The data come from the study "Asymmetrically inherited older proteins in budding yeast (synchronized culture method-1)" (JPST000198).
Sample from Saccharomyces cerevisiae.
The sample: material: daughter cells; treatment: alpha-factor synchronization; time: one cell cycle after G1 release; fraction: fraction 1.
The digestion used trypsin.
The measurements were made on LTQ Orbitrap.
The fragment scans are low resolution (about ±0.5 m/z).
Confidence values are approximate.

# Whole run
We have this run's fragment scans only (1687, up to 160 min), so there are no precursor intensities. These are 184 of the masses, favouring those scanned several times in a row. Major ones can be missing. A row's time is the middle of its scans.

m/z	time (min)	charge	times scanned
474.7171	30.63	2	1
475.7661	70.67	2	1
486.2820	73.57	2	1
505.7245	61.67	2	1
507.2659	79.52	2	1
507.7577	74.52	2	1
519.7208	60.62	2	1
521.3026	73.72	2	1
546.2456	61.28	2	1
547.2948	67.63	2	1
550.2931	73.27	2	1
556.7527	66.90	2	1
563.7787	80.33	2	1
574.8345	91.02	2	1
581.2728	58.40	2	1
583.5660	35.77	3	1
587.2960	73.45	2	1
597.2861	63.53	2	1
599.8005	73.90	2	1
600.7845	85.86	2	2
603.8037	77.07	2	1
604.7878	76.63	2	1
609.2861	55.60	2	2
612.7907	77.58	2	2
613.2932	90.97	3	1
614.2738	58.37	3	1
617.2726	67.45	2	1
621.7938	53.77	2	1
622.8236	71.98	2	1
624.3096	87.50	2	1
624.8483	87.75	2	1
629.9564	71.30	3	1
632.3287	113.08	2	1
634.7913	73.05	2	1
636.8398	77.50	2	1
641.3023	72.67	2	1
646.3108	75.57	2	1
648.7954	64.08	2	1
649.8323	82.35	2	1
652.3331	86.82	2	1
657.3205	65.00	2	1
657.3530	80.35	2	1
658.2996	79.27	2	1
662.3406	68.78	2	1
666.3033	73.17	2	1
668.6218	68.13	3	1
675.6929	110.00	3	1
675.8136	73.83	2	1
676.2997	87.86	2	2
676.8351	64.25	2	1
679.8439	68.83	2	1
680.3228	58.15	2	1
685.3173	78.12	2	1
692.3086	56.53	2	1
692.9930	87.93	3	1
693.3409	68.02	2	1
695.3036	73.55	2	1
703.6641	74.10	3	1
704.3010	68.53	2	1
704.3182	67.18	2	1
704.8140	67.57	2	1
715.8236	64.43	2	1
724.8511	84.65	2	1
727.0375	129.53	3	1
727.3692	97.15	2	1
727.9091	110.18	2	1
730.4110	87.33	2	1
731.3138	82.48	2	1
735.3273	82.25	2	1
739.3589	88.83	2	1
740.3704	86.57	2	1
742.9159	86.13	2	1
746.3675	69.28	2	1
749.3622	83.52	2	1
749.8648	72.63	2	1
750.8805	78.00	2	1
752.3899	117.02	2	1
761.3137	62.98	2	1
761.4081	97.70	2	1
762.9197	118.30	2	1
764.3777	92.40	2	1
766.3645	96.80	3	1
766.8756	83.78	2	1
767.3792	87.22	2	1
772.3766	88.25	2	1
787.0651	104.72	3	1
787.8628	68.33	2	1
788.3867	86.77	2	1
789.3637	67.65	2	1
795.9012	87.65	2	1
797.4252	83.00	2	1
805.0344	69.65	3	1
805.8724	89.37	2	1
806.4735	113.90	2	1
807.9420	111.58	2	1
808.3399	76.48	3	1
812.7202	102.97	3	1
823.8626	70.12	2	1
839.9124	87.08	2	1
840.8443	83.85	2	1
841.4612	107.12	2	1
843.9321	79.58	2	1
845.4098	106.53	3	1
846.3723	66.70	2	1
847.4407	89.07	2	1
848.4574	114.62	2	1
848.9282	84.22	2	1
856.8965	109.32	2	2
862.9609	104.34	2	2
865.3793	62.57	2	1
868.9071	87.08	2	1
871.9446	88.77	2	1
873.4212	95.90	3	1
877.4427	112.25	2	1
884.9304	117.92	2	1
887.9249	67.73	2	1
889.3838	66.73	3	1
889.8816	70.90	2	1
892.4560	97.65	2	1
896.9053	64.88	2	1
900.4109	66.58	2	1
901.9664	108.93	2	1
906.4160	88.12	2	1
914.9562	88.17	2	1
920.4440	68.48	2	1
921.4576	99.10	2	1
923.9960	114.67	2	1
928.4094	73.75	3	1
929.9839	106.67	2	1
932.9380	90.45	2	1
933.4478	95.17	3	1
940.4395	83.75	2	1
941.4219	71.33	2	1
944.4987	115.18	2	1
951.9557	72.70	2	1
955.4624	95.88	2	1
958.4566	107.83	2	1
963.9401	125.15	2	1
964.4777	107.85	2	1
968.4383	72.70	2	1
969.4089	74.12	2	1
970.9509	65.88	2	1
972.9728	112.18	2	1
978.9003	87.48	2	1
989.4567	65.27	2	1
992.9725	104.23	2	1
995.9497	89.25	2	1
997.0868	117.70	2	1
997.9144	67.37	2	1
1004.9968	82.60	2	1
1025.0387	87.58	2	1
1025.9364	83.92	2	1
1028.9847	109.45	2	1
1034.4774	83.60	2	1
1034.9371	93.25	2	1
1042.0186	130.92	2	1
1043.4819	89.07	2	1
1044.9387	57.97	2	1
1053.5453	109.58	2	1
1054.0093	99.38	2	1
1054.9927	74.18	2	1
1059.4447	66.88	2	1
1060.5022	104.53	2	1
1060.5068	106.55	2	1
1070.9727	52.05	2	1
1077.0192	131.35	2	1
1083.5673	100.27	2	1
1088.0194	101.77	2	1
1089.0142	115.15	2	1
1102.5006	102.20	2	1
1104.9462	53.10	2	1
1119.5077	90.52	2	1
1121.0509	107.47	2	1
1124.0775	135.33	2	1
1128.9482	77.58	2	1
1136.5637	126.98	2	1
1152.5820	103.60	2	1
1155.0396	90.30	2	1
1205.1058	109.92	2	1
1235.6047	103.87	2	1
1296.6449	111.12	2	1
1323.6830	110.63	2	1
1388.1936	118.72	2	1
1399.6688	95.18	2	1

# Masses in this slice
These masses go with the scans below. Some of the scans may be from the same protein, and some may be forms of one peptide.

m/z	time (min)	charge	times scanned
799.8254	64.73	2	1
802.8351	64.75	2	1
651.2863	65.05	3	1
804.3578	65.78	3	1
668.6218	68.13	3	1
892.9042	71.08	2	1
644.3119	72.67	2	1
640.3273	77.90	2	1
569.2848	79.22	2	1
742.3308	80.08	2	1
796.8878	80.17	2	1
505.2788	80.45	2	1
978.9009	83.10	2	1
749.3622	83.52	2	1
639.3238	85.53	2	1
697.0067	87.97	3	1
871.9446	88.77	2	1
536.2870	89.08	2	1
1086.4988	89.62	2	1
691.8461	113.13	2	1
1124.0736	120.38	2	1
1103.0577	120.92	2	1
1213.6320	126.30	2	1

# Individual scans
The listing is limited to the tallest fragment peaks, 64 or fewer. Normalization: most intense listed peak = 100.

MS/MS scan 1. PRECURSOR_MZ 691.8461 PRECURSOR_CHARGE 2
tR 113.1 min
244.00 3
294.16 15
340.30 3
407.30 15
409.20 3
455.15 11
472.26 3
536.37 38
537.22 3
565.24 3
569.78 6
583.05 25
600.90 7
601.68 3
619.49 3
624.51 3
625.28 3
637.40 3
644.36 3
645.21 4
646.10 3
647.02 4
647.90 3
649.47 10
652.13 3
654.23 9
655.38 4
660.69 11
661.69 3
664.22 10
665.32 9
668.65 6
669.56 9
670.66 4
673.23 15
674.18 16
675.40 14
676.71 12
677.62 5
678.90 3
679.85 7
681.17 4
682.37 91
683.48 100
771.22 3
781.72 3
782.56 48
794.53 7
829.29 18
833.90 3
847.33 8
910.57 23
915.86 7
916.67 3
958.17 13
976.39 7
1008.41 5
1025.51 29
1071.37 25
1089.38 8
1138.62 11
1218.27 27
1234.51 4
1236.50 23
Labelled peaks:
mz,ion
294.16,y2+ +FK
407.30,y3+ +L
536.37,y4+ +E
683.48,y5+ +F
782.56,y6+ +V
910.57,y7+ +Q
1025.51,y8+ +D
1138.62,y9+ +I
847.33,b7+
976.39,b8+ +E
1089.38,b9+ +L
1236.50,b10+ +F
340.30,b3-H2O+
455.15,b4-H2O+
829.29,b7-H2O+
1071.37,b9-H2O+
537.22,y4+ M+1
Top hit: EDIDQVFELFK - 0.99
Source protein: Glycylpeptide N-tetradecanoyltransferase (NMT1, P14743)

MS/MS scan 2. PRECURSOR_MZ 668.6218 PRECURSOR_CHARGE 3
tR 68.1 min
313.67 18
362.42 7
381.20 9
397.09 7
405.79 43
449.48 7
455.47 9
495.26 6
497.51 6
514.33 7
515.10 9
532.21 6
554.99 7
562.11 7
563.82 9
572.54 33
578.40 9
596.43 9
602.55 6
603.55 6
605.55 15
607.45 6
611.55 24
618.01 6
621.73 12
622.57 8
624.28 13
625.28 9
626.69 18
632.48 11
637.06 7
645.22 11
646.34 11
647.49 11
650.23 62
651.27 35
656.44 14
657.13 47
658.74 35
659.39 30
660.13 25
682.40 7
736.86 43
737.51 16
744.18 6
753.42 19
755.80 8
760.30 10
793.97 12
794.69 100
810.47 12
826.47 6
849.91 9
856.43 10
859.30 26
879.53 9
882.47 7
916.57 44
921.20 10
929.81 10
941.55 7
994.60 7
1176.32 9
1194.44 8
Labelled peaks:
mz,ion
495.26,y4+
632.48,y5+ +H
515.10,y9++
572.54,y10++ +D
621.73,y11++ +V
736.86,y13++ +DD
794.69,y14++ +D
859.30,y15++ +E
916.57,y16++ +D
611.55,y16+++
532.21,b5+
755.80,b14++
849.91,y15-H2O++
744.18,b7-H2O+
Top hit: GDDEDDDVDLVSPHENAR[+6.0201] - 0.99
Source protein: ATPase histone chaperone YTA7 (YTA7, P40340)

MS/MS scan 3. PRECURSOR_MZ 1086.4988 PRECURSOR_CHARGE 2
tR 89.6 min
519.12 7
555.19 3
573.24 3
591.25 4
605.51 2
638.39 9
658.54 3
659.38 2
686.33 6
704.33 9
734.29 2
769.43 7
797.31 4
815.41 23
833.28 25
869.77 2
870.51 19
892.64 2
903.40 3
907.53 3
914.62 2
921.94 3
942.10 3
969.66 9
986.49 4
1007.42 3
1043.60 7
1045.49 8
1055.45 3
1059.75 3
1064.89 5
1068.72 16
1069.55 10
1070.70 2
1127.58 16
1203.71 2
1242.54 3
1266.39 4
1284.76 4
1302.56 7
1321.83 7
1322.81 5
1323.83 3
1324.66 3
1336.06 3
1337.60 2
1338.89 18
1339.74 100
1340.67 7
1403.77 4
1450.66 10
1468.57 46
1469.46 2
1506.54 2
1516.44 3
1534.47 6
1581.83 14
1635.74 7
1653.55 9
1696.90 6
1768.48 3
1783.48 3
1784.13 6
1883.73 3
Labelled peaks:
mz,ion
638.39,y5+
769.43,y6+ +M
870.51,y7+ +T
969.66,y8+ +V
1127.58,y10+ +GT
1242.54,y11+ +D
1339.74,y12+ +P
1468.57,y13+ +E
1581.83,y14+ +I
1696.90,y15+ +D
892.64,y16++ +S
942.10,y17++ +V
591.25,b6+
704.33,b7+ +I
833.28,b8+ +E
1045.49,b10+ +PD
1203.71,b12+ +GT
1302.56,b13+ +V
1403.77,b14+ +T
1450.66,y13-H2O+
573.24,b6-H2O+
686.33,b7-H2O+
815.41,b8-H2O+
1284.76,b13-H2O+
1340.67,y12+ M+1
1469.46,y13+ M+1
Top hit: TGMVSDIEPDGTVTMLDDNR[+6.0201] - 0.99
Source protein: Ubiquitin-activating enzyme E1 1 (UBA1, P22515)

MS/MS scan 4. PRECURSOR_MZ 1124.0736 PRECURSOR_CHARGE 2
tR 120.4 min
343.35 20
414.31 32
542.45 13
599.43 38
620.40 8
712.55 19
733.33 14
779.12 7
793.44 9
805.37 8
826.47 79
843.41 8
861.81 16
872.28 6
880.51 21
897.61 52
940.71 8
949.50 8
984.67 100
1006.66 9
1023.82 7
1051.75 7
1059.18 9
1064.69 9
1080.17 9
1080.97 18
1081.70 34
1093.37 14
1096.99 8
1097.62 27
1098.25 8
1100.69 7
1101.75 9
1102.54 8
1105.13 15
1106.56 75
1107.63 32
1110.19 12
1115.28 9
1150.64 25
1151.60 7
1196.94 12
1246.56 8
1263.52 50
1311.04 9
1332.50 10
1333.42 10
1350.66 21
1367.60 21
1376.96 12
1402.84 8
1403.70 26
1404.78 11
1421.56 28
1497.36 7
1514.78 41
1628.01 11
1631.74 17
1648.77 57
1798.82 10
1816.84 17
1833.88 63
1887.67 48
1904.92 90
Labelled peaks:
mz,ion
343.35,y3+ +PAR
414.31,y4+ +A
542.45,y5+ +Q
599.43,y6+ +G
712.55,y7+ +L
826.47,y8+ +N
897.61,y9+ +A
984.67,y10+ +S
1097.62,y11+ +L
1367.60,y14+ +GNV
1514.78,y15+ +F
1628.01,y16+ +I
620.40,b5+
733.33,b6+ +I
880.51,b7+ +F
1051.75,b9+ +GN
1150.64,b10+ +V
1263.52,b11+ +L
1350.66,b12+ +S
1421.56,b13+ +A
1648.77,b15+ +NL
1833.88,b17+ +GQ
1904.92,b18+ +A
805.37,y16-H2O++
1246.56,b11-NH3+
1403.70,b13-H2O+
1631.74,b15-NH3+
1816.84,b17-NH3+
1115.28,prec-H2O++
1151.60,b10+ M+1
Top hit: DFDEIIFGNVLSANLGQAPAR - 0.99
Source protein: Acetyl-CoA acetyltransferase (ERG10, P41338)

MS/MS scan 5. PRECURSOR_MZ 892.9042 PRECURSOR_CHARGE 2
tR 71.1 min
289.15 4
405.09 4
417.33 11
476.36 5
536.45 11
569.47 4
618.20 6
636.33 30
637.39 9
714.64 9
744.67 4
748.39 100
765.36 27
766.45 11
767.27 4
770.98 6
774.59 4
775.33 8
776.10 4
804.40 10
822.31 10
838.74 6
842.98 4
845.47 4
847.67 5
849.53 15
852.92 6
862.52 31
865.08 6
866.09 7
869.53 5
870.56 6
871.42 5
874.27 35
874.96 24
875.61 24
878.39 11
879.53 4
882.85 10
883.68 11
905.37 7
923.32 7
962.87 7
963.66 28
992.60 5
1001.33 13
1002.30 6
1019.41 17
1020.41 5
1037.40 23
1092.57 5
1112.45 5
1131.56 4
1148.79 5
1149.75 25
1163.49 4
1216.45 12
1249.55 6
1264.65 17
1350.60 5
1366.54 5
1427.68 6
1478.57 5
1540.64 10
Labelled peaks:
mz,ion
536.45,y4+
748.39,y6+ +PD
862.52,y7+ +N
963.66,y8+ +T
1092.57,y9+ +E
1149.75,y10+ +G
1264.65,y11+ +D
1427.68,y12+ +Y
714.64,y12++
1540.64,y13+ +I
770.98,y13++
636.33,b5+
822.31,b7+ +GE
923.32,b8+ +T
1037.40,b9+ +N
1249.55,b11+ +PD
845.47,y7-NH3+
1131.56,y10-H2O+
618.20,b5-H2O+
804.40,b7-H2O+
905.37,b8-H2O+
1019.41,b9-H2O+
637.39,b5+ M+1
Top hit: EDIYDGETNPDLQNR[+6.0201] - 0.99
Source protein: Altered inheritance of mitochondria protein 9, mitochondrial (AIM9, P40053)

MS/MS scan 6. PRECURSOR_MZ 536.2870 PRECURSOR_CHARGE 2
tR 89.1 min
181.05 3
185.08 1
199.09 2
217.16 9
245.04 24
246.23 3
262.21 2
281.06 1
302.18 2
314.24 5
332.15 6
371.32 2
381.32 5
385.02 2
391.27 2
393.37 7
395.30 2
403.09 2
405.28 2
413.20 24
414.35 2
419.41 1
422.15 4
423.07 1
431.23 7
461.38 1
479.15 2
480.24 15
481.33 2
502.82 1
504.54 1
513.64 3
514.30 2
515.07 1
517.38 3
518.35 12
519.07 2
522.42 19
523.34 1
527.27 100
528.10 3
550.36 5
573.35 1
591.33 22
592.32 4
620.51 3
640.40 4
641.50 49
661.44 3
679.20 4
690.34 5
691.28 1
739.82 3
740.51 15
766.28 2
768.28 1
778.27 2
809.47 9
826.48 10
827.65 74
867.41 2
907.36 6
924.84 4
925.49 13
Labelled peaks:
mz,ion
641.50,y5+
740.51,y6+ +V
827.65,y7+ +S
245.04,b2+ +DE
332.15,b3+ +S
431.23,b4+ +V
381.32,y3-H2O+
809.47,y7-H2O+
314.24,b3-H2O+
413.20,b4-H2O+
217.16,a2+
527.27,prec-H2O++
414.35,b4-H2O+ M+1
Top hit: DESVLEFVK[+6.0201] - 0.98
Source protein: Prolyl 3,4-dihydroxylase TPA1 (TPA1, P40032)

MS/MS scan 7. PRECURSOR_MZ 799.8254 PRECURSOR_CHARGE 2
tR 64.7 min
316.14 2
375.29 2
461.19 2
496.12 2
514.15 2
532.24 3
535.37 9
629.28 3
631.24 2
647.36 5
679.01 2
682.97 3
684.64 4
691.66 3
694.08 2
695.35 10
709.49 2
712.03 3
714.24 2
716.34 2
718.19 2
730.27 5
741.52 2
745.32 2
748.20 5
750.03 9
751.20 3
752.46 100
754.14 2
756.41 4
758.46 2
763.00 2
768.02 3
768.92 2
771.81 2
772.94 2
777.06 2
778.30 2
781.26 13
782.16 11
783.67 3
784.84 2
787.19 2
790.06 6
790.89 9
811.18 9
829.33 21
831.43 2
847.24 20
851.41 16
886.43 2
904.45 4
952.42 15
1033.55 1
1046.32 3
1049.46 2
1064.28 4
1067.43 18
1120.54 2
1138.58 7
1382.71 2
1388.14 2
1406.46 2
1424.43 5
Labelled peaks:
mz,ion
375.29,y3+ +SLR
535.37,y4+ +C[+57.0215]
695.35,y5+ +C[+57.0215]
752.46,y6+ +G
851.41,y7+ +V
952.42,y8+ +T
1067.43,y9+ +D
1138.58,y10+ +A
756.41,y13++ +EDE
532.24,b5+
647.36,b6+ +D
748.20,b7+ +T
847.24,b8+ +V
904.45,b9+ +G
1064.28,b10+ +C[+57.0215]
1424.43,b13+ +C[+57.0215]SL
1049.46,y9-H2O+
514.15,b5-H2O+
629.28,b6-H2O+
730.27,b7-H2O+
829.33,b8-H2O+
1046.32,b10-H2O+
790.89,prec-H2O++
Top hit: SEDEADTVGC[+57.0215]C[+57.0215]SLR - 0.99
Source protein: DNA topoisomerase 1 (TOP1, P04786)

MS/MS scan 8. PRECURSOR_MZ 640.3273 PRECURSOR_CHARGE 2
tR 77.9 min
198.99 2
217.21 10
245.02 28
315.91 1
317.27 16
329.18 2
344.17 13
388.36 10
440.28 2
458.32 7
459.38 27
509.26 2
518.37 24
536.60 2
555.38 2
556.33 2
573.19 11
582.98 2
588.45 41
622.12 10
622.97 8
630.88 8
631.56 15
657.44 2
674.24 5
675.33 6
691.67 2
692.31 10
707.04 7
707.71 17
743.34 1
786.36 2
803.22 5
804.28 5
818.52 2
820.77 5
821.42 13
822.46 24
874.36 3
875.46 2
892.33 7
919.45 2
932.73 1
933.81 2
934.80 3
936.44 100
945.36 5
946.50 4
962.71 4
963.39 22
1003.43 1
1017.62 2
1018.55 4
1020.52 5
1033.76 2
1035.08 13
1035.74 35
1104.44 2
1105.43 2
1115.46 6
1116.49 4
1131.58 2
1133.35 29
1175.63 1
Labelled peaks:
mz,ion
707.71,y7+
822.46,y8+ +D
936.44,y9+ +N
1035.74,y10+ +V
518.37,y10++
245.02,b2+ +DE
344.17,b3+ +V
458.32,b4+ +N
573.19,b5+ +D
1018.55,y10-NH3+
555.38,b5-H2O+
217.21,a2+
631.56,prec-H2O++
Top hit: DEVNDLEAAGIK[+6.0201] - 0.75
Source protein: 5-methyltetrahydropteroyltriglutamate--homocysteine methyltransferase (MET6, P05694), if the peptide is right

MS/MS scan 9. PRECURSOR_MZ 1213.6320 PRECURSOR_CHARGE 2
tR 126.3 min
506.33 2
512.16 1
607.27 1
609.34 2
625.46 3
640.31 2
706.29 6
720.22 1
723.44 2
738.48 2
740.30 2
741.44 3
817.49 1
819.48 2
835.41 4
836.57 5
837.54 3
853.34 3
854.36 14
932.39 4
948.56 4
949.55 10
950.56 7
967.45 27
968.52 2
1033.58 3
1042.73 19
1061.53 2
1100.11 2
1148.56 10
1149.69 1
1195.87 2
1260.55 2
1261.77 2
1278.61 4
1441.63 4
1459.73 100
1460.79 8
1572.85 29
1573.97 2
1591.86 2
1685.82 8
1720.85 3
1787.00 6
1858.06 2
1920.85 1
Labelled peaks:
mz,ion
706.29,y6+
835.41,y7+ +E
948.56,y8+ +L
1061.53,y9+ +L
1148.56,y10+ +S
1459.73,y13+ +PTL
1572.85,y14+ +L
1685.82,y15+ +L
1787.00,y16+ +T
1858.06,y17+ +A
1042.73,y19++ +PE
1100.11,y20++ +D
640.31,b6+
741.44,b7+ +T
854.36,b8+ +L
967.45,b9+ +L
1278.61,b12+ +PTL
1591.86,b15+ +SLL
1720.85,b16+ +E
1441.63,y13-H2O+
1033.58,y19-H2O++
836.57,b8-H2O+
949.55,b9-H2O+
837.54,b8-H2O+ M+1
968.52,b9+ M+1
1149.69,y10+ M+1
Top hit: INDPEATLLPTLSLLESLDDEK - 0.99
Source protein: Protein SSD1 (SSD1, P24276)

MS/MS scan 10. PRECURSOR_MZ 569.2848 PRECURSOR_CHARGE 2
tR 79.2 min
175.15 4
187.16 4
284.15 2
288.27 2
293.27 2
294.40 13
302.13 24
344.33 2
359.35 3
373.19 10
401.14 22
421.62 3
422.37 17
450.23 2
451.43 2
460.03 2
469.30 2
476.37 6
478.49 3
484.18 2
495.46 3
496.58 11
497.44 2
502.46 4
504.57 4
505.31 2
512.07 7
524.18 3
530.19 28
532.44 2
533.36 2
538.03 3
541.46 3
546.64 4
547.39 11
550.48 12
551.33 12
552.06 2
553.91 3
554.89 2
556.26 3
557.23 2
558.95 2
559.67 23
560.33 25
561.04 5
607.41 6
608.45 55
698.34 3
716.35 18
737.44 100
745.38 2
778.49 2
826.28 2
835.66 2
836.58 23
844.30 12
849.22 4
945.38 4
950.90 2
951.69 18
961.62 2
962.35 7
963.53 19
Labelled peaks:
mz,ion
294.40,y2+ +LR[+6.0201]
422.37,y3+ +Q
608.45,y4+ +W
737.44,y5+ +E
836.58,y6+ +V
951.69,y7+ +D
476.37,y7++
187.16,b2+ +DA
302.13,b3+ +D
401.14,b4+ +V
530.19,b5+ +E
716.35,b6+ +W
844.30,b7+ +Q
284.15,b3-H2O+
698.34,b6-H2O+
373.19,a4+
560.33,prec-H2O++
Top hit: DADVEWQLR[+6.0201] - 0.99
Source protein: U3 small nucleolar ribonucleoprotein protein IMP4 (IMP4, P53941)

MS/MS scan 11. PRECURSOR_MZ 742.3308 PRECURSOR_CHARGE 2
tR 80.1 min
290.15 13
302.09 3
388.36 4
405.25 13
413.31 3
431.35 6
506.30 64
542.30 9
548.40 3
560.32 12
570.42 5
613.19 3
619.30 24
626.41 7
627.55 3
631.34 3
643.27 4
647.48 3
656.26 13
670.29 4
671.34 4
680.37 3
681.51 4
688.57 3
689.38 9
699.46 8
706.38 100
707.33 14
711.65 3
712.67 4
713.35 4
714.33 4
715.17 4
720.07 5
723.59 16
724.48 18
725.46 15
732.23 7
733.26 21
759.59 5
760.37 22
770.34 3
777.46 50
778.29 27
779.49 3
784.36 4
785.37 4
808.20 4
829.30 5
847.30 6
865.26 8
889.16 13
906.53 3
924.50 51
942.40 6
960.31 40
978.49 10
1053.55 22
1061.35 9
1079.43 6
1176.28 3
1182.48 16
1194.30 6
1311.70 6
Labelled peaks:
mz,ion
290.15,y2+ +DR
405.25,y3+ +D
506.30,y4+ +T
619.30,y5+ +I
706.38,y6+ +S
777.46,y7+ +A
924.50,y8+ +F
1053.55,y9+ +E
1182.48,y10+ +E
1311.70,y11+ +E
656.26,y11++
302.09,b3+ +TAE
431.35,b4+ +E
560.32,b5+ +E
865.26,b8+ +FAS
978.49,b9+ +I
1079.43,b10+ +T
906.53,y8-H2O+
413.31,b4-H2O+
542.30,b5-H2O+
847.30,b8-H2O+
689.38,y6-NH3+ or b6-H2O+
760.37,b7-H2O+ or y7-NH3+
733.26,prec-H2O++
Top hit: TAEEEFASITDDR - 0.99
Source protein: Phosphoribosylformylglycinamidine synthase (ADE6, P38972)

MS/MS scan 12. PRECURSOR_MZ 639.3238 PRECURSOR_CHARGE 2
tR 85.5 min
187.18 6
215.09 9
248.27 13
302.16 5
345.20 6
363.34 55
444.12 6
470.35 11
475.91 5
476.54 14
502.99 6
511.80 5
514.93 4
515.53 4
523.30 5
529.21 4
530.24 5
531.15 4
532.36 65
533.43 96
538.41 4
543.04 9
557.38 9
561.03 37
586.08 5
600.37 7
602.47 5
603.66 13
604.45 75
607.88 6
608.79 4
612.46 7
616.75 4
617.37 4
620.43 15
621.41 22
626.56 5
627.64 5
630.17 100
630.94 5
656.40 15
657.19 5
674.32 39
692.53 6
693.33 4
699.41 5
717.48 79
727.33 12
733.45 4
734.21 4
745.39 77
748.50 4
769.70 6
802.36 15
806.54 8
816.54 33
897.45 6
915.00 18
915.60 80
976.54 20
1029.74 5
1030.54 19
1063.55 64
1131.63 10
Labelled peaks:
mz,ion
248.27,y2+ +TK
363.34,y3+ +D
476.54,y4+ +L
533.43,y5+ +G
604.45,y6+ +A
717.48,y7+ +I
816.54,y8+ +V
976.54,y9+ +C[+57.0215]
1063.55,y10+ +S
532.36,y10++
215.09,b2+ +DV
302.16,b3+ +S
561.03,b5+ +C[+57.0215]V
674.32,b6+ +I
745.39,b7+ +A
802.36,b8+ +G
915.60,b9+ +L
1030.54,b10+ +D
1131.63,b11+ +T
345.20,y3-H2O+
699.41,y7-H2O+
444.12,b4-H2O+
543.04,b5-H2O+
656.40,b6-H2O+
727.33,b7-H2O+
897.45,b9-H2O+
187.18,a2+
630.17,prec-H2O++
Top hit: DVSC[+57.0215]VIAGLDTK - 0.99
Source protein: 4-nitrophenylphosphatase (PHO13, P19881)

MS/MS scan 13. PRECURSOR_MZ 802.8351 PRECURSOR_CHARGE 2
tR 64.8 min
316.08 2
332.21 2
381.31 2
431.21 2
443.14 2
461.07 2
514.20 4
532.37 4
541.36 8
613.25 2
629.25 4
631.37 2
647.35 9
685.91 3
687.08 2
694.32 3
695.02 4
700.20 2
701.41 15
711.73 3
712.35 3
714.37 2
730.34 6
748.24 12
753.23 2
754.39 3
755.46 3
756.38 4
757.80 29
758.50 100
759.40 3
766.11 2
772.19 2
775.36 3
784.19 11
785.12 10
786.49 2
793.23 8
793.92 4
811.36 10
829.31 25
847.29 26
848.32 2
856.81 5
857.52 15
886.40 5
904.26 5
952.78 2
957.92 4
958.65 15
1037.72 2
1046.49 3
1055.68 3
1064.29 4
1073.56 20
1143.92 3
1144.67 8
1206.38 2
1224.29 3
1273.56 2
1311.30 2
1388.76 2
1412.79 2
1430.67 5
Relative to scan 7, this peptide measures about 6.02 Da heavier. Shared peaks include that scan's b5+, b6+, b7+, b8+, b9+ and b10+. Moved by the same mass: scan 7's y3+ to 381.31, y4+ to 541.36, y5+ to 701.41, y6+ to 758.50, y7+ to 857.52.
Labelled peaks:
mz,ion
381.31,y3+ +SLR[+6.0201]
541.36,y4+ +C[+57.0215]
701.41,y5+ +C[+57.0215]
758.50,y6+ +G
857.52,y7+ +V
958.65,y8+ +T
1073.56,y9+ +D
1144.67,y10+ +A
1273.56,y11+ +E
1388.76,y12+ +D
695.02,y12++
332.21,b3+ +SED
461.07,b4+ +E
532.37,b5+ +A
647.35,b6+ +D
748.24,b7+ +T
847.29,b8+ +V
904.26,b9+ +G
1064.29,b10+ +C[+57.0215]
1055.68,y9-H2O+
443.14,b4-H2O+
514.20,b5-H2O+
629.25,b6-H2O+
730.34,b7-H2O+
829.31,b8-H2O+
886.40,b9-H2O+
1046.49,b10-H2O+
793.92,prec-H2O++
848.32,b8+ M+1
Top hit: SEDEADTVGC[+57.0215]C[+57.0215]SLR[+6.0201] - 0.99
Source protein: DNA topoisomerase 1 (TOP1, P04786)

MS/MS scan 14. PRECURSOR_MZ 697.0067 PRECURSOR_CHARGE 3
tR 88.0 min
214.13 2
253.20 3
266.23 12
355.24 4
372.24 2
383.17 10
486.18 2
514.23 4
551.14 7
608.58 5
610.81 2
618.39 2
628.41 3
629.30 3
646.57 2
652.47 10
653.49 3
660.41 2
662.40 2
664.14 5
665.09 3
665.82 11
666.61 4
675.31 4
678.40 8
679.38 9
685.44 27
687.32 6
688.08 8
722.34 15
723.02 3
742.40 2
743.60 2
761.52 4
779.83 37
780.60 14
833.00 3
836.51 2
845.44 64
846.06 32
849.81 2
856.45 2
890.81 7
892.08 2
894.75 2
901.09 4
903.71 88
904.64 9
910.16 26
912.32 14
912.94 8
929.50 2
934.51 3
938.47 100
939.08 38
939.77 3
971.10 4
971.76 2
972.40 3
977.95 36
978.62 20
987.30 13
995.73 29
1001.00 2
Labelled peaks:
mz,ion
266.23,y2+ +LK[+6.0201]
628.41,y5+ +K[+6.0201]LD
743.60,y6+ +D
608.58,y10++
665.82,y11++ +D
779.83,y13++ +DI
845.44,y14++ +M
910.16,y15++ +E
938.47,y16++ +G
995.73,y17++ +N
214.13,b2+ +VN
912.32,b16++
253.20,b3-H2O+
383.17,b4-NH3+
629.30,b6-NH3+
742.40,b7-NH3+
856.45,b8-H2O+
722.34,y12++ or b13-H2O++
987.30,y8+ or y17-NH3++
Top hit: VNGEMDIDDIEDDK[+6.0201]LDLK[+6.0201] - 0.99
Source protein: Nuclear cap-binding protein complex subunit 1 (STO1, P34160)

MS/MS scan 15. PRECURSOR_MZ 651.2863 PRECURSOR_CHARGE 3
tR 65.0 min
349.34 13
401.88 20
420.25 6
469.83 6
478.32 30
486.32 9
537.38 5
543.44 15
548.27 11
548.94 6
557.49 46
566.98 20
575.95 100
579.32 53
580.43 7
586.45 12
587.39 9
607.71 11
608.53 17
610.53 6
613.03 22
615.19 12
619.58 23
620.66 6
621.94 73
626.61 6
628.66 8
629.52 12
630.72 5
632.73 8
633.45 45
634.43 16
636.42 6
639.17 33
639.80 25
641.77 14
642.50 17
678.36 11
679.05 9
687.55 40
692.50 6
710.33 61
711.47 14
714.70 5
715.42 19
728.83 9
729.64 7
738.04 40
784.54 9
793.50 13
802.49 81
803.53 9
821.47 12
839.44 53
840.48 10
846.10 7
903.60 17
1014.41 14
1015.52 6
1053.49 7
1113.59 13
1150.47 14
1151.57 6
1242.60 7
Labelled peaks:
mz,ion
349.34,y3+ +SDK
478.32,y4+ +E
579.32,y5+ +T
710.33,y6+ +M
839.44,y7+ +E
420.25,y7++
469.83,y8++ +V
1053.49,y9+ +D
1150.47,y10+ +P
575.95,y10++
619.58,y11++ +S
486.32,b4+
715.42,b6+ +ND
401.88,b7++ +S
1014.41,b9+ +PD
1113.59,b10+ +V
557.49,b10++
1242.60,b11+ +E
621.94,b11++
687.55,b12++ +M
738.04,b13++ +T
846.10,b15++ +ES
692.50,y6-H2O+
821.47,y7-H2O+
566.98,y10-H2O++
610.53,y11-H2O++
613.03,b11-H2O++
678.36,b12-H2O++
793.50,b14-H2O++
802.49,b14++ or b7+
903.60,b16++ or y16-H2O++
580.43,y5+ M+1
711.47,y6+ M+1
840.48,y7+ M+1
1015.52,b9+ M+1
1151.57,y10+ M+1
Top hit: KEDINDSPDVEMTESDK - 0.99
Source protein: SAGA complex/NuA4 acetyltransferase complex subunit TRA1 (TRA1, P38811)

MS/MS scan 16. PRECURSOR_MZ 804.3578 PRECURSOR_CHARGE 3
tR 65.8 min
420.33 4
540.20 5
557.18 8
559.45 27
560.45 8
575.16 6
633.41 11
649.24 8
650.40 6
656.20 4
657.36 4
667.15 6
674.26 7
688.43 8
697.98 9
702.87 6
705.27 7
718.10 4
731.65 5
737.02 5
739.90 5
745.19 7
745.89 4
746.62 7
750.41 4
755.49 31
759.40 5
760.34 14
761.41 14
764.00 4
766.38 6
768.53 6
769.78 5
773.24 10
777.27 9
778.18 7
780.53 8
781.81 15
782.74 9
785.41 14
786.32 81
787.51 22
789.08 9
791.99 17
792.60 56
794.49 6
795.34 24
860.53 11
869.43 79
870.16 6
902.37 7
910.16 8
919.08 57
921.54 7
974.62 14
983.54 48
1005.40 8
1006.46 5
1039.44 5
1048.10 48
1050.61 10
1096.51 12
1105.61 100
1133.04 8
Labelled peaks:
mz,ion
792.60,y7+
921.54,y8+ +E
1050.61,y9+ +E
633.41,y11++ +SK
697.98,y12++ +E
755.49,y13++ +D
869.43,y15++ +EV
919.08,y16++ +V
983.54,y17++ +E
1048.10,y18++ +E
1105.61,y19++ +D
575.16,b5+
674.26,b6+ +V
902.37,b8+ +EV
745.89,b13++
1133.04,b20++
688.43,y6-NH3+
860.53,y15-H2O++
974.62,y17-H2O++
657.36,b6-NH3+
785.41,b7-H2O+
786.32,b7-NH3+
787.51,b7-NH3+ M+1
Top hit: SNDEEVEVDESKEESTNTIEK - 0.99
Source protein: Probable DNA-binding protein SNT1 (SNT1, P25357)

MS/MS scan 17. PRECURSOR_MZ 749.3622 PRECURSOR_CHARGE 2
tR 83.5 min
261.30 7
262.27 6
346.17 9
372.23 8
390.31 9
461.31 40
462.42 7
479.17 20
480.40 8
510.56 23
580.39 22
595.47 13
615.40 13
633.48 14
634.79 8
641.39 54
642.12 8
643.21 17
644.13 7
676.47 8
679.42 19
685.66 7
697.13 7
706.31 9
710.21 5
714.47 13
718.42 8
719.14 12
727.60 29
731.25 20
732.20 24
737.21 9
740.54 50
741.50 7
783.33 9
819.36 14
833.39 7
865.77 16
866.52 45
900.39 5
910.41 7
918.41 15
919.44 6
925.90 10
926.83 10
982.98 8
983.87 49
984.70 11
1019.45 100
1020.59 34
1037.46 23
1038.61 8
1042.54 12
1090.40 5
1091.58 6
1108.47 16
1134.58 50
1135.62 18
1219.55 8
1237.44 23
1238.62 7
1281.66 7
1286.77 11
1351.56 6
Labelled peaks:
mz,ion
580.39,y5+
679.42,y6+ +V
1019.45,y9+ +PNE
510.56,y9++
1134.58,y10+ +D
1281.66,y11+ +F
641.39,y11++
479.17,b4+
819.36,b7+ +PNE
918.41,b8+ +V
346.17,b3-H2O+
900.39,b8-H2O+
461.31,b4-H2O+ or y8++
740.54,prec-H2O++
919.44,b8+ M+1
1020.59,y9+ M+1
1135.62,y10+ M+1
Top hit: DTFDPNEVLAENK[+6.0201] - 0.99
Source protein: Probable mannosyltransferase KTR4 (KTR4, P38131)

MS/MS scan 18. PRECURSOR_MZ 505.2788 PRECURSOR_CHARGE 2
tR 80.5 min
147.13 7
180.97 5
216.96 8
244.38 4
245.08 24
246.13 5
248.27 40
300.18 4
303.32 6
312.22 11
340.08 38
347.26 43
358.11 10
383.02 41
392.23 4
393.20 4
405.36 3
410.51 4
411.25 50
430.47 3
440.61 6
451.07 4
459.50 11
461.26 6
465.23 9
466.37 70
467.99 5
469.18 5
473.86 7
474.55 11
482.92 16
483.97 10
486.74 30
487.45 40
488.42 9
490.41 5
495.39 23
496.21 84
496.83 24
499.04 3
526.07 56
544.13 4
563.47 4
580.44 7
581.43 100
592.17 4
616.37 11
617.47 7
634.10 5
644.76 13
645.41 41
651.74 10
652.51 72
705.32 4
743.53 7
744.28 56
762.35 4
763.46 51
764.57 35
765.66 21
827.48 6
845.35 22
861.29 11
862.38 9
Labelled peaks:
mz,ion
466.37,y4+
581.43,y5+ +D
652.51,y6+ +A
245.08,b2+ +ED
358.11,b3+ +I
544.13,b5+ +AD
563.47,y5-H2O+
340.08,b3-H2O+
411.25,b4-H2O+
216.96,a2+
496.21,prec-H2O++
Top hit: EDIADLVTK[+6.0201] - 0.98
Source protein: Nucleolar complex-associated protein 3 (NOC3, Q07896)

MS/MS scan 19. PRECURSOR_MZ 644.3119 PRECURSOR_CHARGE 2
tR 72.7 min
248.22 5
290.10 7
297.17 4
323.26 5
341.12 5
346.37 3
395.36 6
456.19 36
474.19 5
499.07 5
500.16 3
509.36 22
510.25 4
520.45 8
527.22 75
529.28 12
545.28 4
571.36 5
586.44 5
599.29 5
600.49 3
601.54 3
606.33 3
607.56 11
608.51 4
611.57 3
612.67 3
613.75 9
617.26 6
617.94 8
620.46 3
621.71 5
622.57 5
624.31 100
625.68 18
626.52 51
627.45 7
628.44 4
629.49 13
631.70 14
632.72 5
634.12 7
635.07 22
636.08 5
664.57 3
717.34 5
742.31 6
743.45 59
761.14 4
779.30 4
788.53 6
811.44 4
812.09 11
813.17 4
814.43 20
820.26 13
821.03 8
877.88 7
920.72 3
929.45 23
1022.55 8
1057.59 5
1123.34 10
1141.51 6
Labelled peaks:
mz,ion
743.45,y6+
814.43,y7+ +A
929.45,y8+ +D
1057.59,y9+ +Q
529.28,y9++
474.19,b4+
545.28,b5+ +A
1141.51,y10-NH3+
341.12,b3-H2O+
456.19,b4-H2O+
527.22,b5-H2O+
635.07,prec-H2O++
Top hit: ETQDALDNFTK[+6.0201] - 0.55
Source protein: Aminopeptidase 2, mitochondrial (APE2, P32454), if the peptide is right

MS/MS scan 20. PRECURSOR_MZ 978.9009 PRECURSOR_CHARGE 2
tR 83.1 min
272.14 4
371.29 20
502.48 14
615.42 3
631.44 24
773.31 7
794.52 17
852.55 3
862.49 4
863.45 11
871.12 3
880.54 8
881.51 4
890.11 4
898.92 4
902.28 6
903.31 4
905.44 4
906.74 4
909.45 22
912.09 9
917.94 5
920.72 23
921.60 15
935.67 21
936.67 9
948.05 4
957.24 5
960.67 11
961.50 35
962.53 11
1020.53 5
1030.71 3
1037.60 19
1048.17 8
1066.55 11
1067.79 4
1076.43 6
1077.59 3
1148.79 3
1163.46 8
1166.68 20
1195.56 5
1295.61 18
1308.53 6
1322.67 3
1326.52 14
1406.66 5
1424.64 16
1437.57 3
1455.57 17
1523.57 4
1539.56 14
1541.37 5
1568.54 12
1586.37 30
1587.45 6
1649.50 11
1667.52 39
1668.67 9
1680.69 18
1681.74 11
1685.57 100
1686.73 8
Labelled peaks:
mz,ion
272.14,y2+ +PR
371.29,y3+ +V
502.48,y4+ +M
631.44,y5+ +E
794.52,y6+ +Y
909.45,y7+ +D
1037.60,y8+ +Q
1166.68,y9+ +E
1295.61,y10+ +E
1424.64,y11+ +E
1539.56,y12+ +D
863.45,y13++ +W
1163.46,b10+
1326.52,b11+ +Y
1455.57,b12+ +E
1586.37,b13+ +M
1685.57,b14+ +V
1406.66,y11-H2O+
773.31,b7-H2O+
902.28,b8-H2O+
1308.53,b11-H2O+
1437.57,b12-H2O+
1568.54,b13-H2O+
1667.52,b14-H2O+
903.31,b8-H2O+ M+1
1587.45,b13+ M+1
1686.73,b14+ M+1
Top hit: GSSWDEEEQDYEMVPR - 0.99
Source protein: Nucleolar complex-associated protein 3 (NOC3, Q07896)

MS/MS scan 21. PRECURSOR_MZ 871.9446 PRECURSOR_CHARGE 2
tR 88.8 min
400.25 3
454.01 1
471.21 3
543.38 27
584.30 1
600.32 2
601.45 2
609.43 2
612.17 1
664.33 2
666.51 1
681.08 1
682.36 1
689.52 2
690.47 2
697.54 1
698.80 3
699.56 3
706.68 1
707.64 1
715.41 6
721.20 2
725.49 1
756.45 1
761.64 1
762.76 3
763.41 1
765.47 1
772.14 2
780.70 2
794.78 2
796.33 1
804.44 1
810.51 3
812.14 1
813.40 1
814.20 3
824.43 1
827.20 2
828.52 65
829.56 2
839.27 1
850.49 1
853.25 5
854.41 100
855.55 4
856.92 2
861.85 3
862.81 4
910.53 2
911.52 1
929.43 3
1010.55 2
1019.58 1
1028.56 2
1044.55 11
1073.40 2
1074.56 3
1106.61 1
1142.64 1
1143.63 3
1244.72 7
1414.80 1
Labelled peaks:
mz,ion
601.45,y5+
715.41,y6+ +N
828.52,y7+ +I
929.43,y8+ +T
1044.55,y9+ +D
1143.63,y10+ +V
1244.72,y11+ +T
699.56,b7+
1028.56,b10+ +DTI
810.51,y7-H2O+
471.21,a5+
829.56,y7+ M+1
Top hit: VNDGLTVDTINPLEDK - 0.99
Source protein: GRIP domain-containing protein RUD3 (RUD3, Q12234)

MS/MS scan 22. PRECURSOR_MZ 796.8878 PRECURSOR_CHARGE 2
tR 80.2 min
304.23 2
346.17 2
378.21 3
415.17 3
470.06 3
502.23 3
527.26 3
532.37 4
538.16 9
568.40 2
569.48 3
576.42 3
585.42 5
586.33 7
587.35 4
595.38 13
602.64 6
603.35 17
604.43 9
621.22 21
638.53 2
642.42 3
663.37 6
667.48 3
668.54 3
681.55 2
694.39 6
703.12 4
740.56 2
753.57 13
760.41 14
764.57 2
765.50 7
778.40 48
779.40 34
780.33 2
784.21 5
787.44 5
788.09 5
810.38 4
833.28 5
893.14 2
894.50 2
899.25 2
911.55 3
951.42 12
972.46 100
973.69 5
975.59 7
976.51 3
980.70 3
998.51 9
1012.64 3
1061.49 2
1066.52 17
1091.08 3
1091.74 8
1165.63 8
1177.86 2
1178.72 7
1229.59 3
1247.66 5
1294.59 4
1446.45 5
Labelled peaks:
mz,ion
538.16,y5+
1091.74,y10+
1178.72,y11+ +S
415.17,b4+
502.23,b5+ +S
694.39,b7-H2O+
810.38,b8-NH3+
1294.59,b13-H2O+
788.09,prec-H2O++
Top hit: DGNQSLPDPMSVAQK[+6.0201] - 0.20; else LWGATIGDQSM[+15.9949]ELR - 0.10
Source protein: 2-isopropylmalate synthase 2, mitochondrial (LEU9, Q12166), if the peptide is right

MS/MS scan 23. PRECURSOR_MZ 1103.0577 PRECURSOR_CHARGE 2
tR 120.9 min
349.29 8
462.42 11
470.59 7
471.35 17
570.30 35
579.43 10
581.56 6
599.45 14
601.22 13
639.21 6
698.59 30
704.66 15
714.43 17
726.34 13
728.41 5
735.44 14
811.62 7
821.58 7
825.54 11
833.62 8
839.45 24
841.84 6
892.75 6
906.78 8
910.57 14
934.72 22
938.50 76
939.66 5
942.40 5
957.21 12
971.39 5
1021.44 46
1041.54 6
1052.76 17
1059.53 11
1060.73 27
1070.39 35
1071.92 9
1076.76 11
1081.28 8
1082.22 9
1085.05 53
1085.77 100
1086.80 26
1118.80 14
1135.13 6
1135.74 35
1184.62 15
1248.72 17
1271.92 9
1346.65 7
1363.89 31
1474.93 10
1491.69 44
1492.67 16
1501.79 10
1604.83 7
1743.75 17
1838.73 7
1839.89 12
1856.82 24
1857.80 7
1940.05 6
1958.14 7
Labelled peaks:
mz,ion
349.29,y3+ +TTK
462.42,y4+ +L
704.66,y6+ +NQ
833.62,y7+ +E
934.72,y8+ +T
1021.44,y9+ +S
1135.74,y10+ +N
1248.72,y11+ +I
1363.89,y12+ +D
1491.69,y13+ +Q
1604.83,y14+ +I
601.22,b5+
714.43,b6+ +I
1070.39,b9+ +QDI
1184.62,b10+ +N
1501.79,b13+ +STE
1743.75,b15+ +NQ
1856.82,b16+ +L
1958.14,b17+ +T
1346.65,y12-NH3+
471.35,b4-NH3+
825.54,b7-NH3+
1052.76,b9-H2O+
1839.89,b16-NH3+
1940.05,b17-H2O+
1492.67,y13+ M+1
1857.80,b16+ M+1
Top hit: DMLQLIQDINSTENQLTTK - 0.99
Source protein: Nucleus-vacuole junction protein 2 (NVJ2, Q06833)

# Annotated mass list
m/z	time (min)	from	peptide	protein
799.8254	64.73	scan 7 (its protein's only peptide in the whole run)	SEDEADTVGC[+57.0215]C[+57.0215]SLR	TOP1 (rests on one peptide)
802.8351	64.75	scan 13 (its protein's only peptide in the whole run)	SEDEADTVGC[+57.0215]C[+57.0215]SLR[+6.0201]	TOP1 (rests on one peptide)
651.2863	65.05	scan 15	KEDINDSPDVEMTESDK	TRA1
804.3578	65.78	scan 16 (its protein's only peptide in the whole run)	SNDEEVEVDESKEESTNTIEK	SNT1 (rests on one peptide)
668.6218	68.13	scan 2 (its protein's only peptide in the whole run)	GDDEDDDVDLVSPHENAR[+6.0201]	YTA7 (rests on one peptide)
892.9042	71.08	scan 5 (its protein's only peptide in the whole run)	EDIYDGETNPDLQNR[+6.0201]	AIM9 (rests on one peptide)
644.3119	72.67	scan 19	ETQDALDNFTK[+6.0201] (uncertain)	APE2, if the peptide is right
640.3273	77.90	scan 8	DEVNDLEAAGIK[+6.0201] (uncertain)	MET6, if the peptide is right
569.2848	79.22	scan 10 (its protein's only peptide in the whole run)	DADVEWQLR[+6.0201]	IMP4 (rests on one peptide)
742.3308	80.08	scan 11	TAEEEFASITDDR	ADE6
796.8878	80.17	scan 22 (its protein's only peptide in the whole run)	DGNQSLPDPMSVAQK[+6.0201] (only a guess)	LEU9, if the peptide is right (rests on one peptide)
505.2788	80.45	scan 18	EDIADLVTK[+6.0201]	NOC3
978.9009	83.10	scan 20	GSSWDEEEQDYEMVPR	NOC3
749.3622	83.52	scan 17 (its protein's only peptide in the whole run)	DTFDPNEVLAENK[+6.0201]	KTR4 (rests on one peptide)
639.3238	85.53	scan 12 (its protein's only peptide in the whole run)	DVSC[+57.0215]VIAGLDTK	PHO13 (rests on one peptide)
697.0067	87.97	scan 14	VNGEMDIDDIEDDK[+6.0201]LDLK[+6.0201]	STO1
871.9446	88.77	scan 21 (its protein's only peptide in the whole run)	VNDGLTVDTINPLEDK	RUD3 (rests on one peptide)
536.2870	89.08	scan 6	DESVLEFVK[+6.0201]	TPA1
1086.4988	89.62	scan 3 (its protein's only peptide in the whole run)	TGMVSDIEPDGTVTMLDDNR[+6.0201]	UBA1 (rests on one peptide)
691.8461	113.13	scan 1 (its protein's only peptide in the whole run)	EDIDQVFELFK	NMT1 (rests on one peptide)
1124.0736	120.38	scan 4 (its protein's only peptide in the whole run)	DFDEIIFGNVLSANLGQAPAR	ERG10 (rests on one peptide)
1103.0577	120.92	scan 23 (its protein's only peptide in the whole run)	DMLQLIQDINSTENQLTTK	NVJ2 (rests on one peptide)
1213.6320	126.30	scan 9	INDPEATLLPTLSLLESLDDEK	SSD1

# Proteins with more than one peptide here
- Scans 18 and 20: 2 peptides of Nucleolar complex-associated protein 3 (NOC3, Q07896). These scans cover residues 48-63 and 139-147 of its 663 residues.